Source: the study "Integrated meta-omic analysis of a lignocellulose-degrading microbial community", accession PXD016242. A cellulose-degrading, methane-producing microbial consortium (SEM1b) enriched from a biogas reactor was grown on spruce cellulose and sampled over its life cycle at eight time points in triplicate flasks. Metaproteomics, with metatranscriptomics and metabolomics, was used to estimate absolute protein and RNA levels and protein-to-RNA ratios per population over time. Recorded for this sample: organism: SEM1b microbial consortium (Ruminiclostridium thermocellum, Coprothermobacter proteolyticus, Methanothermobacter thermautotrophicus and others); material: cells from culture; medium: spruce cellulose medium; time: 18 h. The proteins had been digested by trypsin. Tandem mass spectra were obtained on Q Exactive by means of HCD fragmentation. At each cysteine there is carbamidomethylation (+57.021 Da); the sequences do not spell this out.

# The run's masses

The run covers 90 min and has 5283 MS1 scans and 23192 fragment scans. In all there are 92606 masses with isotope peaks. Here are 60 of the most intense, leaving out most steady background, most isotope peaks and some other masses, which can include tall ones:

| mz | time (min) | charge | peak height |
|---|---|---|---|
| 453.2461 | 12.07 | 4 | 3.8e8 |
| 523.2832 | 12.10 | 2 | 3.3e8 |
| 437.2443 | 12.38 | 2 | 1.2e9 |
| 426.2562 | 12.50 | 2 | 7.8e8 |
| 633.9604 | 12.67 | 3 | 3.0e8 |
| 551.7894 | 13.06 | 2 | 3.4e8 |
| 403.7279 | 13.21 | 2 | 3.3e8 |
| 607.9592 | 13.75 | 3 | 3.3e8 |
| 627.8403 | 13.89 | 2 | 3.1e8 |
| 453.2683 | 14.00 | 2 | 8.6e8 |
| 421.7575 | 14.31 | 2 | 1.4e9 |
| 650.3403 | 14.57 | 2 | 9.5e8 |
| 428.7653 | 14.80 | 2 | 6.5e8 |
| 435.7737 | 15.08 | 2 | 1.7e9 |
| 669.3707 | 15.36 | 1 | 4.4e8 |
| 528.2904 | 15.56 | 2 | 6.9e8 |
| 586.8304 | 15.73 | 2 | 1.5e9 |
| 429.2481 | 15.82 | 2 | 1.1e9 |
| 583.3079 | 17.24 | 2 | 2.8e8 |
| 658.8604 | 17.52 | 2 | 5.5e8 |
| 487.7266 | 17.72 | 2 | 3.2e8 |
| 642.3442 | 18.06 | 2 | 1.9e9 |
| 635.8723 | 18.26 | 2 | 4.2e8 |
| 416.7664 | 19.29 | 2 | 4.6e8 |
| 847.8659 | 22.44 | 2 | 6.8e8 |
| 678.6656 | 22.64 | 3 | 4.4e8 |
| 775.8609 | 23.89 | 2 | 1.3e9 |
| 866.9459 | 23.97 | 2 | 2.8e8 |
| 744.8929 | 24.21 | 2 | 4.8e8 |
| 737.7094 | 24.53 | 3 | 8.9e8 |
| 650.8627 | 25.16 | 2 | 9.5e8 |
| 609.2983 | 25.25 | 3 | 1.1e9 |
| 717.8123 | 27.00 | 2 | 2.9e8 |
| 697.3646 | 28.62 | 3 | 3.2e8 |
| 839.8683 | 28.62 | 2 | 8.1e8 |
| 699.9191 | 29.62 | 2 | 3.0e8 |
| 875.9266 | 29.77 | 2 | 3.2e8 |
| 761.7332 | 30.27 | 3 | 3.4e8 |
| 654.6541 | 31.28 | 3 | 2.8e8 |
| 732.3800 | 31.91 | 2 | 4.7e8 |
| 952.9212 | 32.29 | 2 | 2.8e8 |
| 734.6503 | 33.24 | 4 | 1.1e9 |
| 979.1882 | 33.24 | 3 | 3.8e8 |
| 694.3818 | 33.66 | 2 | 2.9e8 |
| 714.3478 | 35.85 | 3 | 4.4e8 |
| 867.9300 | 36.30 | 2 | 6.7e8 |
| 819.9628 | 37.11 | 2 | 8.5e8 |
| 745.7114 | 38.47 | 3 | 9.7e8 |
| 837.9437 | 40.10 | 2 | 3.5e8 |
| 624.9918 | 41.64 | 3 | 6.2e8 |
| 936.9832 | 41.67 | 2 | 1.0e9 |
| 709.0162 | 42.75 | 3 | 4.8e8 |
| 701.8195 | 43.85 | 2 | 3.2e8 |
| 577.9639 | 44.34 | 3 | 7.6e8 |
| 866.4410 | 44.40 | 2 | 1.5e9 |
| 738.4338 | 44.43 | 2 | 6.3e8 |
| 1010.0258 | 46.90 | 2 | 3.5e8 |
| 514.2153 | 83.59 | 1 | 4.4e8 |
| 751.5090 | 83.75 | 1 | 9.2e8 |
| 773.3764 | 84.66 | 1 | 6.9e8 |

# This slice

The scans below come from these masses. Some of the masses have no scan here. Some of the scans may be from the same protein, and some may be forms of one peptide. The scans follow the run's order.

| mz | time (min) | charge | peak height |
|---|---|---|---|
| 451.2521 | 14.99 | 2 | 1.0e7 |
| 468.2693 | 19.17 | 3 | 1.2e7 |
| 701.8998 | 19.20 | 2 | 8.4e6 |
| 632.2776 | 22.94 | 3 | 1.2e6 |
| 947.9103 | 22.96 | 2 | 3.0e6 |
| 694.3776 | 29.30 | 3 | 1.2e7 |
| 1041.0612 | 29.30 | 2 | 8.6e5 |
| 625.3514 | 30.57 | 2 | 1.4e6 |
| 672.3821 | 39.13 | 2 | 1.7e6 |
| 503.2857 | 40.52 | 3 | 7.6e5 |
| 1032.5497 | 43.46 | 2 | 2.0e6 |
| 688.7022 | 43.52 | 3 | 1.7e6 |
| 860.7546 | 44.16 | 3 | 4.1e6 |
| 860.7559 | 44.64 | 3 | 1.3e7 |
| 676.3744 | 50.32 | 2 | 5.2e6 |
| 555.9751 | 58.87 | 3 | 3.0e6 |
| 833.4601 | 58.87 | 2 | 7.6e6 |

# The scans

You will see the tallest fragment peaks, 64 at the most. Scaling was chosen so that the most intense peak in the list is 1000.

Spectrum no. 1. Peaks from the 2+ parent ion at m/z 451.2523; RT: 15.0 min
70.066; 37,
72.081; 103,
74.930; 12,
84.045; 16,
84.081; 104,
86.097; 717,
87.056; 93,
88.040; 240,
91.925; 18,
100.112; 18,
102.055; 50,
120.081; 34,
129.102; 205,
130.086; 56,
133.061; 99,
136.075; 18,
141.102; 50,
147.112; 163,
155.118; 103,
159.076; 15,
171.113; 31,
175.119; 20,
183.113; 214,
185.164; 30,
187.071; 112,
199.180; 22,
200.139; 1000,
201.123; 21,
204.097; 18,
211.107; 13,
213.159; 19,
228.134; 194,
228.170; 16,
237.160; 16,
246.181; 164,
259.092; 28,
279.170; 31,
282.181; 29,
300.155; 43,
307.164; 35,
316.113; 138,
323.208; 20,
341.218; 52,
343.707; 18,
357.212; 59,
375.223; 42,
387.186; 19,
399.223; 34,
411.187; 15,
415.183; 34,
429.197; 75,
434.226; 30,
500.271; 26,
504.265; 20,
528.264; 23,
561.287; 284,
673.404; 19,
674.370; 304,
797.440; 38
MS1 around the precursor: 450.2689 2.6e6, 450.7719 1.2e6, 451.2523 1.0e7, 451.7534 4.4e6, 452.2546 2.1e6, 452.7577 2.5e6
Marked peaks: 147.112 -> y1 +K; 246.181 -> y2 +V; 375.223 -> y3 +E; 504.265 -> y4 +E; 561.287 -> y5 +G; 674.370 -> y6 +L; 228.134 -> b2 +NL; 341.218 -> b3 +L; 129.102 -> y1-H2O; 130.086 -> y1-NH3; 228.170 -> y2-H2O; 357.212 -> y3-H2O; 211.107 -> b2-NH3; 323.208 -> b3-H2O; 87.056 -> a1; 200.139 -> a2; 159.076 -> internal-GE-CO; 171.113 -> internal-LG; 187.071 -> internal-GE; 259.092 -> internal-EE; 300.155 -> internal-LGE; 316.113 -> internal-GEE; 415.183 -> internal-GEEV; 429.197 -> internal-LGEE; 72.081 -> imm(V); 84.045 -> imm(E-H2O); 84.081 -> imm(K-NH3); 86.097 -> imm(L/I); 102.055 -> imm(E)
Candidate: NLLGEEVK
ID confidence: high
Other possibilities: none close

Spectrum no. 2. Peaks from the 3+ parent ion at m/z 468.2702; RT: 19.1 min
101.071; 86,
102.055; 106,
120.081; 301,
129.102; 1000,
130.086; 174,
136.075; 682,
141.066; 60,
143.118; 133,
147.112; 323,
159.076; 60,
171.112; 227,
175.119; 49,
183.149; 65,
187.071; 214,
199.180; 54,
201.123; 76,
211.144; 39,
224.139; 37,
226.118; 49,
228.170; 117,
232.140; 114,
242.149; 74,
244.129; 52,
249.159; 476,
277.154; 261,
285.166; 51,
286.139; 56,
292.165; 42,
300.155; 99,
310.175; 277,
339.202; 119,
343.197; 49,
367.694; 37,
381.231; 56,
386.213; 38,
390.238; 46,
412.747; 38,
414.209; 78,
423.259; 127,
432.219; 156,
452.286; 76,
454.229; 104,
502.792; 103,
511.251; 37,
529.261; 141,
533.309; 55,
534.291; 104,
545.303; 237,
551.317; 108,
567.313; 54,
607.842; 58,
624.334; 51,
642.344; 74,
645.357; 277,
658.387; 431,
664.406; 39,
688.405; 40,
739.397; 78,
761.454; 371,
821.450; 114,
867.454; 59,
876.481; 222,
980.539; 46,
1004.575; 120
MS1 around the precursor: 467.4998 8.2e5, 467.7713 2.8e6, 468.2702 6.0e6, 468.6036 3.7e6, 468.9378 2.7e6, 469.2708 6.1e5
Marked peaks: 147.112 -> y1 +K; 310.175 -> y2 +Y; 423.259 -> y3 +L; 551.317 -> y4 +Q; 664.406 -> y5 +L; 761.454 -> y6 +P; 381.231 -> y6 2+; 876.481 -> y7 +D; 1004.575 -> y8 +K; 502.792 -> y8 2+; 645.357 -> y11 2+ +GEV; 171.112 -> b2 +LG; 300.155 -> b3 +E; 642.344 -> b6 +VKD; 739.397 -> b7 +P; 980.539 -> b9 +LQ; 129.102 -> y1-H2O; 130.086 -> y1-NH3; 292.165 -> y2-H2O; 533.309 -> y4-H2O; 534.291 -> y4-NH3; 607.842 -> y10-H2O 2+; 624.334 -> b6-H2O; 143.118 -> a2; 159.076 -> internal-GE-CO; 183.149 -> internal-PL-CO; 187.071 -> internal-GE; 211.144 -> internal-PL; 228.170 -> internal-VK; 242.149 -> internal-LQ; 244.129 -> internal-KD; 249.159 -> internal-LY-CO; 277.154 -> internal-LY; 286.139 -> internal-GEV; 339.202 -> internal-PLQ; 343.197 -> internal-VKD; 452.286 -> internal-PLQL; 454.229 -> internal-DPLQ; 101.071 -> imm(Q); 102.055 -> imm(E); 136.075 -> imm(Y)
Candidate: LGEVKDPLQLYK
ID confidence: high
Other possibilities: none close

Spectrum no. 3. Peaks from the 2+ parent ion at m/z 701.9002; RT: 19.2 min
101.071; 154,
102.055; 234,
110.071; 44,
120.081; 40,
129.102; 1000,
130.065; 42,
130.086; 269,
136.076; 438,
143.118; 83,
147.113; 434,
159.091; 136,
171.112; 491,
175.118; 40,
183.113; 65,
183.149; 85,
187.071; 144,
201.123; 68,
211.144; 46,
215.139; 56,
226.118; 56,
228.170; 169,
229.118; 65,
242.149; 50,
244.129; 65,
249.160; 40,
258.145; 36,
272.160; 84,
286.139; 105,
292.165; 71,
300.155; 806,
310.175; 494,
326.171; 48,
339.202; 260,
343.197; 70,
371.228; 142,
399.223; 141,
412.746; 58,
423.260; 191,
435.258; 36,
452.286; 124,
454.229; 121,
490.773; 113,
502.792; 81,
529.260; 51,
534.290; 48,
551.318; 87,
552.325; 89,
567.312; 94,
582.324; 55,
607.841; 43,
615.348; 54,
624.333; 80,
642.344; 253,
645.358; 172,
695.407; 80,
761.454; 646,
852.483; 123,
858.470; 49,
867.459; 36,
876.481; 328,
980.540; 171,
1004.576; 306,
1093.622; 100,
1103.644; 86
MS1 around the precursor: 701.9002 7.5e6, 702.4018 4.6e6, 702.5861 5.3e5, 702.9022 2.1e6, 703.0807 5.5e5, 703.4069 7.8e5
The same neutral mass as scan 2, in a different charge state and at about the same time. Recurring here: scan 2's y2, y3, y4, y6, y7, y8, y8 2+ and y11 2+.
Marked peaks: 147.113 -> y1 +K; 310.175 -> y2 +Y; 423.260 -> y3 +L; 551.318 -> y4 +Q; 761.454 -> y6 +PL; 876.481 -> y7 +D; 1004.576 -> y8 +K; 502.792 -> y8 2+; 1103.644 -> y9 +V; 552.325 -> y9 2+; 645.358 -> y11 2+ +GE; 171.112 -> b2 +LG; 300.155 -> b3 +E; 399.223 -> b4 +V; 642.344 -> b6 +KD; 852.483 -> b8 +PL; 980.540 -> b9 +Q; 490.773 -> b9 2+; 1093.622 -> b10 +L; 129.102 -> y1-H2O; 130.086 -> y1-NH3; 292.165 -> y2-H2O; 534.290 -> y4-NH3; 858.470 -> y7-H2O; 607.841 -> y10-H2O 2+; 624.333 -> b6-H2O; 143.118 -> a2; 272.160 -> a3; 371.228 -> a4; 183.149 -> internal-PL-CO; 187.071 -> internal-GE; 201.123 -> internal-EV-CO; 211.144 -> internal-PL; 228.170 -> internal-VK; 229.118 -> internal-EV; 242.149 -> internal-LQ; 244.129 -> internal-KD; 286.139 -> internal-GEV; 326.171 -> internal-DPL; 339.202 -> internal-PLQ; 343.197 -> internal-VKD; 452.286 -> internal-PLQL; 454.229 -> internal-DPLQ; 615.348 -> internal-PLQLY; 101.071 -> imm(Q); 102.055 -> imm(E); 136.076 -> imm(Y)
Candidate: LGEVKDPLQLYK
ID confidence: high
Other possibilities: none close

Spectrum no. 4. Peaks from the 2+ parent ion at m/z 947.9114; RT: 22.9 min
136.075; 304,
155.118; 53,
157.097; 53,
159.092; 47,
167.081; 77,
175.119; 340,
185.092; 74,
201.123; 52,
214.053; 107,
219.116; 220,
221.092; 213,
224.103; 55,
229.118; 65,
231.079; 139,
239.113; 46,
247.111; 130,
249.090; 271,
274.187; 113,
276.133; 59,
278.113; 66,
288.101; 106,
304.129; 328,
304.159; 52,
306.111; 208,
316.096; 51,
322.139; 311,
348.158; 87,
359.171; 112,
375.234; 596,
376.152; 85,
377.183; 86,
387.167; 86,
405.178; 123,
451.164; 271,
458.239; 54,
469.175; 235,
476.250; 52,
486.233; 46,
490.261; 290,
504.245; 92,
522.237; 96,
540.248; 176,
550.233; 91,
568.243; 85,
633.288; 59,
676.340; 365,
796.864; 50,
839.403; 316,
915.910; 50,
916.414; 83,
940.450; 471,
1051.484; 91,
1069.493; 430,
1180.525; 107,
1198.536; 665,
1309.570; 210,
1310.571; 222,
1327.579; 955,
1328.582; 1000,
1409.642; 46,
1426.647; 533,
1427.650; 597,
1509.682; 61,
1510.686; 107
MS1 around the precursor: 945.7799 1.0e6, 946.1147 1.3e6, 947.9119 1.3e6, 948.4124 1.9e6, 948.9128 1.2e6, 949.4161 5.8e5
Marked peaks: 175.119 -> y1 +R; 274.187 -> y2 +V; 375.234 -> y3 +T; 490.261 -> y4 +D; 676.340 -> y5 +W; 839.403 -> y6 +Y; 940.450 -> y7 +T; 1069.493 -> y8 +E; 1198.536 -> y9 +E; 1327.579 -> y10 +E; 1426.647 -> y11 +V; 221.092 -> b2 +YG; 322.139 -> b3 +T; 469.175 -> b4 +M[Oxidation]; 568.243 -> b5 +V; 1051.484 -> y8-H2O; 1180.525 -> y9-H2O; 1309.570 -> y10-H2O; 1509.682 -> y12-CH4SO; 304.129 -> b3-H2O; 405.178 -> b4-CH4SO; 451.164 -> b4-H2O; 504.245 -> b5-CH4SO; 550.233 -> b5-H2O; 633.288 -> b6-CH4SO; 540.248 -> a5; 915.910 -> p-CH4SO 2+; 201.123 -> internal-TV; 219.116 -> internal-M[Oxidation]V-CO; 229.118 -> internal-VE; 231.079 -> internal-TM[Oxidation]-H2O; 247.111 -> internal-M[Oxidation]V; 249.090 -> internal-TM[Oxidation]; 288.101 -> internal-GTM[Oxidation]-H2O; 306.111 -> internal-GTM[Oxidation]; 348.158 -> internal-TM[Oxidation]V; 376.152 -> internal-M[Oxidation]VE; 136.075 -> imm(Y); 159.092 -> imm(W); 916.414 -> p-CH4SO 2+ isotope; 1310.571 -> y10-H2O isotope; 1328.582 -> y10 isotope; 1427.650 -> y11 isotope; 1510.686 -> y12-CH4SO isotope
Candidate: YGTM[Oxidation]VEEETYWDTVR
ID confidence: high
Other possibilities: none close

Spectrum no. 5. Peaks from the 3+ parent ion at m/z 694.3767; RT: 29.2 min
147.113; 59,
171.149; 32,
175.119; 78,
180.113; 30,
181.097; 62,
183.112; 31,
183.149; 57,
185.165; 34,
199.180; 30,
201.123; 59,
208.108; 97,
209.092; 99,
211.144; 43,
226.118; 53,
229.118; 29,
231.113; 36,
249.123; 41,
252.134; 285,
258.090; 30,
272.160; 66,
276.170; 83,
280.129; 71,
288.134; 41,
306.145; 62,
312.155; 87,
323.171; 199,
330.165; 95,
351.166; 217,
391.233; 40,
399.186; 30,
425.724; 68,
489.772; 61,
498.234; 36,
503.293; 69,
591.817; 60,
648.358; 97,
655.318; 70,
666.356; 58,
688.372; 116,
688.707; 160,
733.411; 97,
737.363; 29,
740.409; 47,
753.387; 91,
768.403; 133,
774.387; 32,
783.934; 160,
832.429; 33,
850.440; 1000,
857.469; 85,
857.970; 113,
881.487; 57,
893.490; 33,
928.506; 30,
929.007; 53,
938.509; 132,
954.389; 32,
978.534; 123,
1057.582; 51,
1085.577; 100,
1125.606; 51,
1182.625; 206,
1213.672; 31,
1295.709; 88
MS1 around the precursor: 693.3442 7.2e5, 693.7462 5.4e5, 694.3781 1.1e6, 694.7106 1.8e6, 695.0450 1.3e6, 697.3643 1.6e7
Marked peaks: 175.119 -> y1 +R; 503.293 -> y5; 666.356 -> y6 +Y; 753.387 -> y7 +S; 850.440 -> y8 +P; 425.724 -> y8 2+; 978.534 -> y9 +K; 489.772 -> y9 2+; 1125.606 -> y10 +F; 1182.625 -> y11 +G; 591.817 -> y11 2+; 1295.709 -> y12 +I; 648.358 -> y12 2+; 733.411 -> y14 2+ +GI; 783.934 -> y15 2+ +T; 857.469 -> y16 2+ +F; 928.506 -> y18 2+ +AA; 226.118 -> b2 +QP; 832.429 -> y8-H2O; 208.108 -> b2-H2O; 209.092 -> b2-NH3; 280.129 -> b3-NH3; 351.166 -> b4-NH3; 498.234 -> b5-NH3; 655.318 -> b7-H2O; 768.403 -> b8-H2O; 881.487 -> b9-H2O; 938.509 -> b10-H2O; 1085.577 -> b11-H2O; 1213.672 -> b12-H2O; 688.372 -> p-H2O 3+; 688.707 -> p-NH3 3+; 183.112 -> internal-IS-H2O; 201.123 -> internal-IS; 231.113 -> internal-FT-H2O; 249.123 -> internal-FT; 272.160 -> internal-TGI; 276.170 -> internal-FK; 288.134 -> internal-FTG-H2O; 306.145 -> internal-FTG; 857.970 -> y16 2+ isotope; 929.007 -> y18 2+ isotope
Candidate: QPAAFTGIIGFKPSYGAISR
ID confidence: high
Other possibilities: none close

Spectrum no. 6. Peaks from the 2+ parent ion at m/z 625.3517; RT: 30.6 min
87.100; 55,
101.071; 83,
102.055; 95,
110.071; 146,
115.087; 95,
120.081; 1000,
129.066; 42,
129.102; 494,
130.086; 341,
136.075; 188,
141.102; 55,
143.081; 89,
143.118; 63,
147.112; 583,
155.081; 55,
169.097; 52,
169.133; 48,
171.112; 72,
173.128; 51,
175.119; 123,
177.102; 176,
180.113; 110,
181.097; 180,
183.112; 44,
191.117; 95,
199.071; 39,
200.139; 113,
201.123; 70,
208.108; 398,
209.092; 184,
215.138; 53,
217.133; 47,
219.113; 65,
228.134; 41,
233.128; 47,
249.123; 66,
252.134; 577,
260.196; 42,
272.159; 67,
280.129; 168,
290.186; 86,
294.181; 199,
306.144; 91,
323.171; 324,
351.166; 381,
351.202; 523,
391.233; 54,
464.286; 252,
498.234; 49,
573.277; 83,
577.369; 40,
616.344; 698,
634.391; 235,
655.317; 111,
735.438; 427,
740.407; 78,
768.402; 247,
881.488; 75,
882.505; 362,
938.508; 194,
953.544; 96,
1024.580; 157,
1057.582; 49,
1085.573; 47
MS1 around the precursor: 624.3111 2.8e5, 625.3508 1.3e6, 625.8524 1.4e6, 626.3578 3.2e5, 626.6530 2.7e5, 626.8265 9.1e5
Compared with scan 5, the neutral mass is about 831.42 Da lighter. Moved by the same mass: scan 5's y9 to 147.112 (y1 here), y10 to 294.181 (y2 here), y11 to 351.202 (y3 here), y12 to 464.286 (y4 here).
Marked peaks: 147.112 -> y1 +K; 294.181 -> y2 +F; 351.202 -> y3 +G; 464.286 -> y4 +I; 577.369 -> y5 +I; 634.391 -> y6 +G; 735.438 -> y7 +T; 882.505 -> y8 +F; 953.544 -> y9 +A; 1024.580 -> y10 +A; 129.102 -> y1-H2O; 130.086 -> y1-NH3; 208.108 -> b2-H2O; 209.092 -> b2-NH3; 280.129 -> b3-NH3; 351.166 -> b4-NH3; 498.234 -> b5-NH3; 655.317 -> b7-H2O; 768.402 -> b8-H2O; 881.488 -> b9-H2O; 938.508 -> b10-H2O; 1085.573 -> b11-H2O; 101.071 -> a1; 616.344 -> p-H2O 2+; 115.087 -> internal-AA-CO; 141.102 -> internal-PA-CO; 143.081 -> internal-AA; 143.118 -> internal-GI-CO; 169.097 -> internal-PA; 171.112 -> internal-GI; 191.117 -> internal-AF-CO; 219.113 -> internal-AF; 249.123 -> internal-FT; 272.159 -> internal-TGI; 306.144 -> internal-FTG; 120.081 -> imm(F)
Candidate: QPAAFTGIIGFK
ID confidence: high
Other possibilities: none close

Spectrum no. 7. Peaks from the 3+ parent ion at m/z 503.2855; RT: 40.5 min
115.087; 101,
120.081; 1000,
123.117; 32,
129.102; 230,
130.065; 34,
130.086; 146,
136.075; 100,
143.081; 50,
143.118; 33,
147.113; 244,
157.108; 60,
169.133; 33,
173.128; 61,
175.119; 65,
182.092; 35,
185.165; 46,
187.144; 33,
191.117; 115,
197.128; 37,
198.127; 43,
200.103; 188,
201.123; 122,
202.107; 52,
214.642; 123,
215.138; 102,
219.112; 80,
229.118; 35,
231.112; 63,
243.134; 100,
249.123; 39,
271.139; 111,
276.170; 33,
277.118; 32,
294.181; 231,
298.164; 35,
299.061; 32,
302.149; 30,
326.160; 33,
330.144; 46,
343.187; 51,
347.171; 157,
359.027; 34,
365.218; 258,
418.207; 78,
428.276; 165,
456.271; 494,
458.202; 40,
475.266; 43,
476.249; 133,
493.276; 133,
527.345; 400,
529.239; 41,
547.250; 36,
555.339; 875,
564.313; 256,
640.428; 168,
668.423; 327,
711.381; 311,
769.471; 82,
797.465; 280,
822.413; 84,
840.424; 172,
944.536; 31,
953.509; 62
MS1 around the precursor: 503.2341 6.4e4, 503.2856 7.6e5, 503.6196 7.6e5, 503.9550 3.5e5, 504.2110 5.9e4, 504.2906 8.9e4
Marked peaks: 147.113 -> y1 +K; 294.181 -> y2 +F; 365.218 -> y3 +A; 493.276 -> y4 +Q; 564.313 -> y5 +A; 711.381 -> y6 +F; 840.424 -> y7 +E; 953.509 -> y8 +L; 343.187 -> b2 +RW; 456.271 -> b3 +L; 555.339 -> b4 +V; 668.423 -> b5 +L; 797.465 -> b6 +E; 944.536 -> b7 +F; 129.102 -> y1-H2O; 130.086 -> y1-NH3; 276.170 -> y2-H2O; 475.266 -> y4-H2O; 476.249 -> y4-NH3; 822.413 -> y7-H2O; 326.160 -> b2-NH3; 428.276 -> a3; 527.345 -> a4; 640.428 -> a5; 769.471 -> a6; 191.117 -> internal-FA-CO; 200.103 -> internal-AQ; 215.138 -> internal-LE-CO; 219.112 -> internal-FA; 243.134 -> internal-LE; 249.123 -> internal-EF-CO; 271.139 -> internal-AQA; 277.118 -> internal-EF; 347.171 -> internal-FAQ; 418.207 -> internal-FAQA; 120.081 -> imm(F)
Candidate: RWLVLEFAQAFK
ID confidence: high
Other possibilities: none close

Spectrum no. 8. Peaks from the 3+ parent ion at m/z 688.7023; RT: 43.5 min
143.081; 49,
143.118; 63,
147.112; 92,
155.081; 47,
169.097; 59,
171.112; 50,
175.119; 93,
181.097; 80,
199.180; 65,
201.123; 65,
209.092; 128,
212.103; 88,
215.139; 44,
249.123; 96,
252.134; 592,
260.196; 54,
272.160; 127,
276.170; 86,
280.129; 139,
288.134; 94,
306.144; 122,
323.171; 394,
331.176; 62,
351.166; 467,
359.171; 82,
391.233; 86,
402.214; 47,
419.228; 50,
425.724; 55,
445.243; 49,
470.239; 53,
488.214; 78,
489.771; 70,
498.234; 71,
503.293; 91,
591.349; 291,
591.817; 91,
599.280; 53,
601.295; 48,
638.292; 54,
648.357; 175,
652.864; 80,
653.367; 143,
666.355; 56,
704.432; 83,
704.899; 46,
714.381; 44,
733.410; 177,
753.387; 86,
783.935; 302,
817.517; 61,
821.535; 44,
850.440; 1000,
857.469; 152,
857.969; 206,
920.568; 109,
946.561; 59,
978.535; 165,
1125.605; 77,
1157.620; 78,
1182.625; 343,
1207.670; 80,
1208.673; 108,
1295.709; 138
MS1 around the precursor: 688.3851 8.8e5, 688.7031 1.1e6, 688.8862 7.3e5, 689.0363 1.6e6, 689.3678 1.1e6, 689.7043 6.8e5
Compared with scan 5, this peptide measures about 17.02 Da lighter. The peaks in common include scan 5's y10, y11, y11 2+, y12, y12 2+, y14 2+, y15 2+ and y16 2+. Shifted by that mass: scan 5's b2 to 209.092.
Marked peaks: 175.119 -> y1 +R; 503.293 -> y5; 666.355 -> y6 +Y; 753.387 -> y7 +S; 850.440 -> y8 +P; 425.724 -> y8 2+; 978.535 -> y9 +K; 489.771 -> y9 2+; 1125.605 -> y10 +F; 1182.625 -> y11 +G; 591.817 -> y11 2+; 1295.709 -> y12 +I; 648.357 -> y12 2+; 704.899 -> y13 2+ +I; 733.410 -> y14 2+ +G; 783.935 -> y15 2+ +T; 857.469 -> y16 2+ +F; 209.092 -> b2 +[Gln->pyro-Glu]-QP; 280.129 -> b3 +A; 351.166 -> b4 +A; 498.234 -> b5 +F; 599.280 -> b6 +T; 638.292 -> b7-H2O; 181.097 -> a2; 252.134 -> a3; 323.171 -> a4; 470.239 -> a5; 143.081 -> internal-AA; 143.118 -> internal-GI-CO; 171.112 -> internal-GI; 201.123 -> internal-IS; 249.123 -> internal-FT; 272.160 -> internal-TGI; 276.170 -> internal-FK; 288.134 -> internal-FTG-H2O; 306.144 -> internal-FTG; 419.228 -> internal-FTGI; 857.969 -> y16 2+ isotope
Candidate: [Gln->pyro-Glu]-QPAAFTGIIGFKPSYGAISR
ID confidence: high
Other possibilities: none close
Probable co-eluting peptide: APGGFEIIPSFLK [z=2] - 147.112 -> y1; 169.097 -> b2; 260.196 -> y2; 591.349 -> y5; 704.432 -> y6; 817.517 -> y7; 946.561 -> y8; 1207.670 -> y11

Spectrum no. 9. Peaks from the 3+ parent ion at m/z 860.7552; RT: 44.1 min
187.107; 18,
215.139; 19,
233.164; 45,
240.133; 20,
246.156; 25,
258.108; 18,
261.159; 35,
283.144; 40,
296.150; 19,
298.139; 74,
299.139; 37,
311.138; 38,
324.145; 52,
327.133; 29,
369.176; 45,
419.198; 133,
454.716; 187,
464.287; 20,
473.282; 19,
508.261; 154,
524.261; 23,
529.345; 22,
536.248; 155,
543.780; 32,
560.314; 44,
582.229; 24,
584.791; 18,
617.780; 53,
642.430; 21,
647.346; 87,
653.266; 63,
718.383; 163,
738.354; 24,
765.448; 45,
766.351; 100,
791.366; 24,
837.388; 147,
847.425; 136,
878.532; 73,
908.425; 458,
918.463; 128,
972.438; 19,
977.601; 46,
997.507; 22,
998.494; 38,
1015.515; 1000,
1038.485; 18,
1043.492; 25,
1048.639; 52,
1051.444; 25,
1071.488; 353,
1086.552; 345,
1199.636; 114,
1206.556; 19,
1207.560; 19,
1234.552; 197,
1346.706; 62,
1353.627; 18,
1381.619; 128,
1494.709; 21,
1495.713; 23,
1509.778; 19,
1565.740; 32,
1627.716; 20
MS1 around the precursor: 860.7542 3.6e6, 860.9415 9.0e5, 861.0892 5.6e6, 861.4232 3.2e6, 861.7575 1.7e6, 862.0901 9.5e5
Marked peaks: 246.156 -> y2 +AR; 473.282 -> y4 +NL; 560.314 -> y5 +S; 647.346 -> y6 +S; 718.383 -> y7 +A; 847.425 -> y8 +E; 918.463 -> y9 +A; 1015.515 -> y10 +P; 508.261 -> y10 2+; 1086.552 -> y11 +A; 543.780 -> y11 2+; 1199.636 -> y12 +I; 1346.706 -> y13 +F; 1509.778 -> y14 +Y; 324.145 -> b2 +HW; 582.229 -> b4 +EE; 653.266 -> b5 +A; 327.133 -> b5 2+; 766.351 -> b6 +L; 837.388 -> b7 +A; 419.198 -> b7 2+; 908.425 -> b8 +A; 454.716 -> b8 2+; 1071.488 -> b9 +Y; 536.248 -> b9 2+; 1234.552 -> b10 +Y; 617.780 -> b10 2+; 1381.619 -> b11 +F; 1494.709 -> b12 +I; 1565.740 -> b13 +A; 997.507 -> y10-H2O; 998.494 -> y10-NH3; 296.150 -> a2; 738.354 -> a6; 1043.492 -> a9; 1206.556 -> a10; 1353.627 -> a11; 233.164 -> internal-FI-CO; 240.133 -> internal-APA; 261.159 -> internal-FI; 283.144 -> internal-YF-CO; 298.139 -> internal-PAE; 311.138 -> internal-YF; 369.176 -> internal-APAE; 1207.560 -> a10 isotope; 1495.713 -> b12 isotope
Candidate: HWEEALAAYYFIAPAEASSNLAR
ID confidence: high
Other possibilities: none close

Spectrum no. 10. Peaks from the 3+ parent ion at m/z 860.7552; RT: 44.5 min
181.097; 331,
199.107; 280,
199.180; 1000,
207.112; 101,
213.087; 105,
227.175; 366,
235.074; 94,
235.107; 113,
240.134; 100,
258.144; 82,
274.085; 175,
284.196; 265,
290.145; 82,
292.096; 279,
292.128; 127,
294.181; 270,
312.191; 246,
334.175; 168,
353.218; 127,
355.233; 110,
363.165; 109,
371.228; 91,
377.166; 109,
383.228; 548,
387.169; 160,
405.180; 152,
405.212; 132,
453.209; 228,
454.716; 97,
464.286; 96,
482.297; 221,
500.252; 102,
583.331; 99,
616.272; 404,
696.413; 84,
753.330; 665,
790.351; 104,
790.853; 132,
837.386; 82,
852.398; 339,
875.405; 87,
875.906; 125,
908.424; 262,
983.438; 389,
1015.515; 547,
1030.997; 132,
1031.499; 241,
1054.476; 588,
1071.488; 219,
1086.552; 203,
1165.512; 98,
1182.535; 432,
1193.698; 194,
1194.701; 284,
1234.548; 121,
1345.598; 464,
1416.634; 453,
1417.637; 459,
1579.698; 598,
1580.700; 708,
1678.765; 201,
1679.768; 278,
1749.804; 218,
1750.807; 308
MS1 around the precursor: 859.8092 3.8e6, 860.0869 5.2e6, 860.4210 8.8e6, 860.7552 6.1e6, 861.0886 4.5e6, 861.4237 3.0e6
The same precursor as scan 9 and at about the same time. Shared peaks include that scan's b7, b8, b8 2+, b9, b10, y10 and y11.
Marked peaks: 1015.515 -> y10; 1086.552 -> y11 +A; 837.386 -> b7; 908.424 -> b8 +A; 454.716 -> b8 2+; 1071.488 -> b9 +Y; 1234.548 -> b10 +Y
Candidate: HWEEALAAYYFIAPAEASSNLAR
ID confidence: fairly high
Other possibilities: none close

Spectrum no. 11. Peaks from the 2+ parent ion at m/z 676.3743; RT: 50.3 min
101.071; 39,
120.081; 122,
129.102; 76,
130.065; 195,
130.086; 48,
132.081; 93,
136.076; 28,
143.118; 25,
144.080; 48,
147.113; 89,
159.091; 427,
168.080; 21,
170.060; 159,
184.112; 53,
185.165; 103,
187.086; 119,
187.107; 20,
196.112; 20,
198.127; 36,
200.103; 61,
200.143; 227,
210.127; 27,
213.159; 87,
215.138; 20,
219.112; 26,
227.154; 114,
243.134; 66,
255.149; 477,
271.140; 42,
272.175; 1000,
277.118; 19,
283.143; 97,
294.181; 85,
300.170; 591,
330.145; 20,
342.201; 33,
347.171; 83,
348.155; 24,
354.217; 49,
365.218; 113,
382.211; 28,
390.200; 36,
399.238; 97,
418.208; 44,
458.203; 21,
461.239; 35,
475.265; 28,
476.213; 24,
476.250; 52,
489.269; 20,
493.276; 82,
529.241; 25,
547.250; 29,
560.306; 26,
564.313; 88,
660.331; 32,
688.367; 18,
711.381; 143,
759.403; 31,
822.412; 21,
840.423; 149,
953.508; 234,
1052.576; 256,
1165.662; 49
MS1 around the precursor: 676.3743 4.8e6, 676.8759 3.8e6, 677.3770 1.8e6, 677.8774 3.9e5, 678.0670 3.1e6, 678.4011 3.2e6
Compared with scan 7, the neutral mass is about 156.10 Da lighter. Recurring here: scan 7's y1, y2, y3, y4, y5, y6, y7 and y8. Moved by the same mass: scan 7's b3 to 300.170 (b2 here), b4 to 399.238 (b3 here).
Marked peaks: 147.113 -> y1 +K; 294.181 -> y2 +F; 365.218 -> y3 +A; 493.276 -> y4 +Q; 564.313 -> y5 +A; 711.381 -> y6 +F; 840.423 -> y7 +E; 953.508 -> y8 +L; 1052.576 -> y9 +V; 1165.662 -> y10 +L; 300.170 -> b2 +WL; 399.238 -> b3 +V; 129.102 -> y1-H2O; 130.086 -> y1-NH3; 475.265 -> y4-H2O; 476.250 -> y4-NH3; 822.412 -> y7-H2O; 272.175 -> a2; 185.165 -> internal-LV-CO; 200.103 -> internal-AQ; 213.159 -> internal-LV; 215.138 -> internal-LE-CO; 219.112 -> internal-FA; 243.134 -> internal-LE; 271.140 -> internal-AQA; 277.118 -> internal-EF; 330.145 -> internal-EFA-H2O; 342.201 -> internal-VLE; 347.171 -> internal-FAQ; 348.155 -> internal-EFA; 390.200 -> internal-LEF; 418.208 -> internal-FAQA; 461.239 -> internal-LEFA; 476.213 -> internal-EFAQ; 489.269 -> internal-VLEF; 101.071 -> imm(Q); 120.081 -> imm(F); 159.091 -> imm(W)
Candidate: WLVLEFAQAFK
ID confidence: high
Other possibilities: none close

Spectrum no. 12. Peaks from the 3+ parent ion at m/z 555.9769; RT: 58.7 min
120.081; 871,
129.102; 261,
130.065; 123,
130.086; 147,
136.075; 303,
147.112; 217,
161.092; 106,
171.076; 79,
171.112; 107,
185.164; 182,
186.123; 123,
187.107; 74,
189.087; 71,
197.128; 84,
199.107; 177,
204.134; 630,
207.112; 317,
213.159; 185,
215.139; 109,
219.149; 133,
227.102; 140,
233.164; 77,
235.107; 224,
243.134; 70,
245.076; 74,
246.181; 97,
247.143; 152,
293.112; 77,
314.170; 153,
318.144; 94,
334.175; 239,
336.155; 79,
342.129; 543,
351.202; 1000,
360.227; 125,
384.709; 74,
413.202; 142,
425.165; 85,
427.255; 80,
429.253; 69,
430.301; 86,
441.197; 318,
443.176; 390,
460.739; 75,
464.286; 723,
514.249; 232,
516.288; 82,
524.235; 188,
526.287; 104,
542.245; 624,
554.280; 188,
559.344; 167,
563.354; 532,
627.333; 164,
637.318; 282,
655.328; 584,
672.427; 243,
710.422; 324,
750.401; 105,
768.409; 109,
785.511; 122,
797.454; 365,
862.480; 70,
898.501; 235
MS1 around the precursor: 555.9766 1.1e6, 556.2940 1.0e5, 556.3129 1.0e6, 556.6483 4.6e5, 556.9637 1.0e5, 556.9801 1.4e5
Marked peaks: 147.112 -> y1 +K; 204.134 -> y2 +G; 351.202 -> y3 +F; 464.286 -> y4 +L; 563.354 -> y5 +V; 710.422 -> y6 +F; 797.454 -> y7 +S; 898.501 -> y8 +T; 199.107 -> b2 +TP; 443.176 -> b4 +ED; 542.245 -> b5 +V; 655.328 -> b6 +L; 768.409 -> b7 +L; 129.102 -> y1-H2O; 130.086 -> y1-NH3; 186.123 -> y2-H2O; 187.107 -> y2-NH3; 334.175 -> y3-NH3; 425.165 -> b4-H2O; 524.235 -> b5-H2O; 637.318 -> b6-H2O; 750.401 -> b7-H2O; 171.112 -> a2; 514.249 -> a5; 627.333 -> a6; 161.092 -> internal-TS-CO; 171.076 -> internal-TS-H2O; 185.164 -> internal-VL-CO; 189.087 -> internal-TS; 197.128 -> internal-LT-H2O; 207.112 -> internal-SF-CO; 213.159 -> internal-VL; 215.139 -> internal-LT; 219.149 -> internal-FV-CO; 227.102 -> internal-PE; 235.107 -> internal-SF; 245.076 -> internal-ED; 247.143 -> internal-FV; 318.144 -> internal-TSF-H2O; 336.155 -> internal-TSF; 342.129 -> internal-PED; 360.227 -> internal-FVL; 441.197 -> internal-PEDV; 554.280 -> internal-PEDVL; 120.081 -> imm(F)
Candidate: TPEDVLLTSFVLFGK
ID confidence: high
Other possibilities: none close

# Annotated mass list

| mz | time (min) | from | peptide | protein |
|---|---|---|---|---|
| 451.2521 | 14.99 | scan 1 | NLLGEEVK | gatA |
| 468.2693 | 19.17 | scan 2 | LGEVKDPLQLYK | gatA |
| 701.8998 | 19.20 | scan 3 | LGEVKDPLQLYK | gatA |
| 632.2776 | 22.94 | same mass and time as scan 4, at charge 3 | YGTM[Oxidation]VEEETYWDTVR | gatA |
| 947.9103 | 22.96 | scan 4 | YGTM[Oxidation]VEEETYWDTVR | gatA |
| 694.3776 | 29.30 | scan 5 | QPAAFTGIIGFKPSYGAISR | gatA |
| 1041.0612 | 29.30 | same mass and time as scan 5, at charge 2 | QPAAFTGIIGFKPSYGAISR | gatA |
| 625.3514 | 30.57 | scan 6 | QPAAFTGIIGFK | gatA |
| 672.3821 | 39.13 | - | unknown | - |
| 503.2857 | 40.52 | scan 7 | RWLVLEFAQAFK | gatA |
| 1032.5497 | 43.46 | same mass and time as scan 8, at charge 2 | [Gln->pyro-Glu]-QPAAFTGIIGFKPSYGAISR | gatA |
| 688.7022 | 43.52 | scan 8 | [Gln->pyro-Glu]-QPAAFTGIIGFKPSYGAISR | gatA |
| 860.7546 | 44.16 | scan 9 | HWEEALAAYYFIAPAEASSNLAR | gatA |
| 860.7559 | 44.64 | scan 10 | HWEEALAAYYFIAPAEASSNLAR | gatA |
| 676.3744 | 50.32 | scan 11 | WLVLEFAQAFK | gatA |
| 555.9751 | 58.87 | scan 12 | TPEDVLLTSFVLFGK | gatA |
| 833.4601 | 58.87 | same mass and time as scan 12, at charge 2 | TPEDVLLTSFVLFGK | gatA |

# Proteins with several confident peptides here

- Scans 1, 2, 3, 4, 5, 6, 7, 8, 9, 10, 11 and 12: 9 peptides of Glutamyl-tRNA(Gln) amidotransferase subunit A (gatA, B5Y6V0, Coprothermobacter proteolyticus). These scans cover residues 175-194, 213-227, 290-312, 318-332, 336-343, 370-381 and 398-409 of its 464 residues.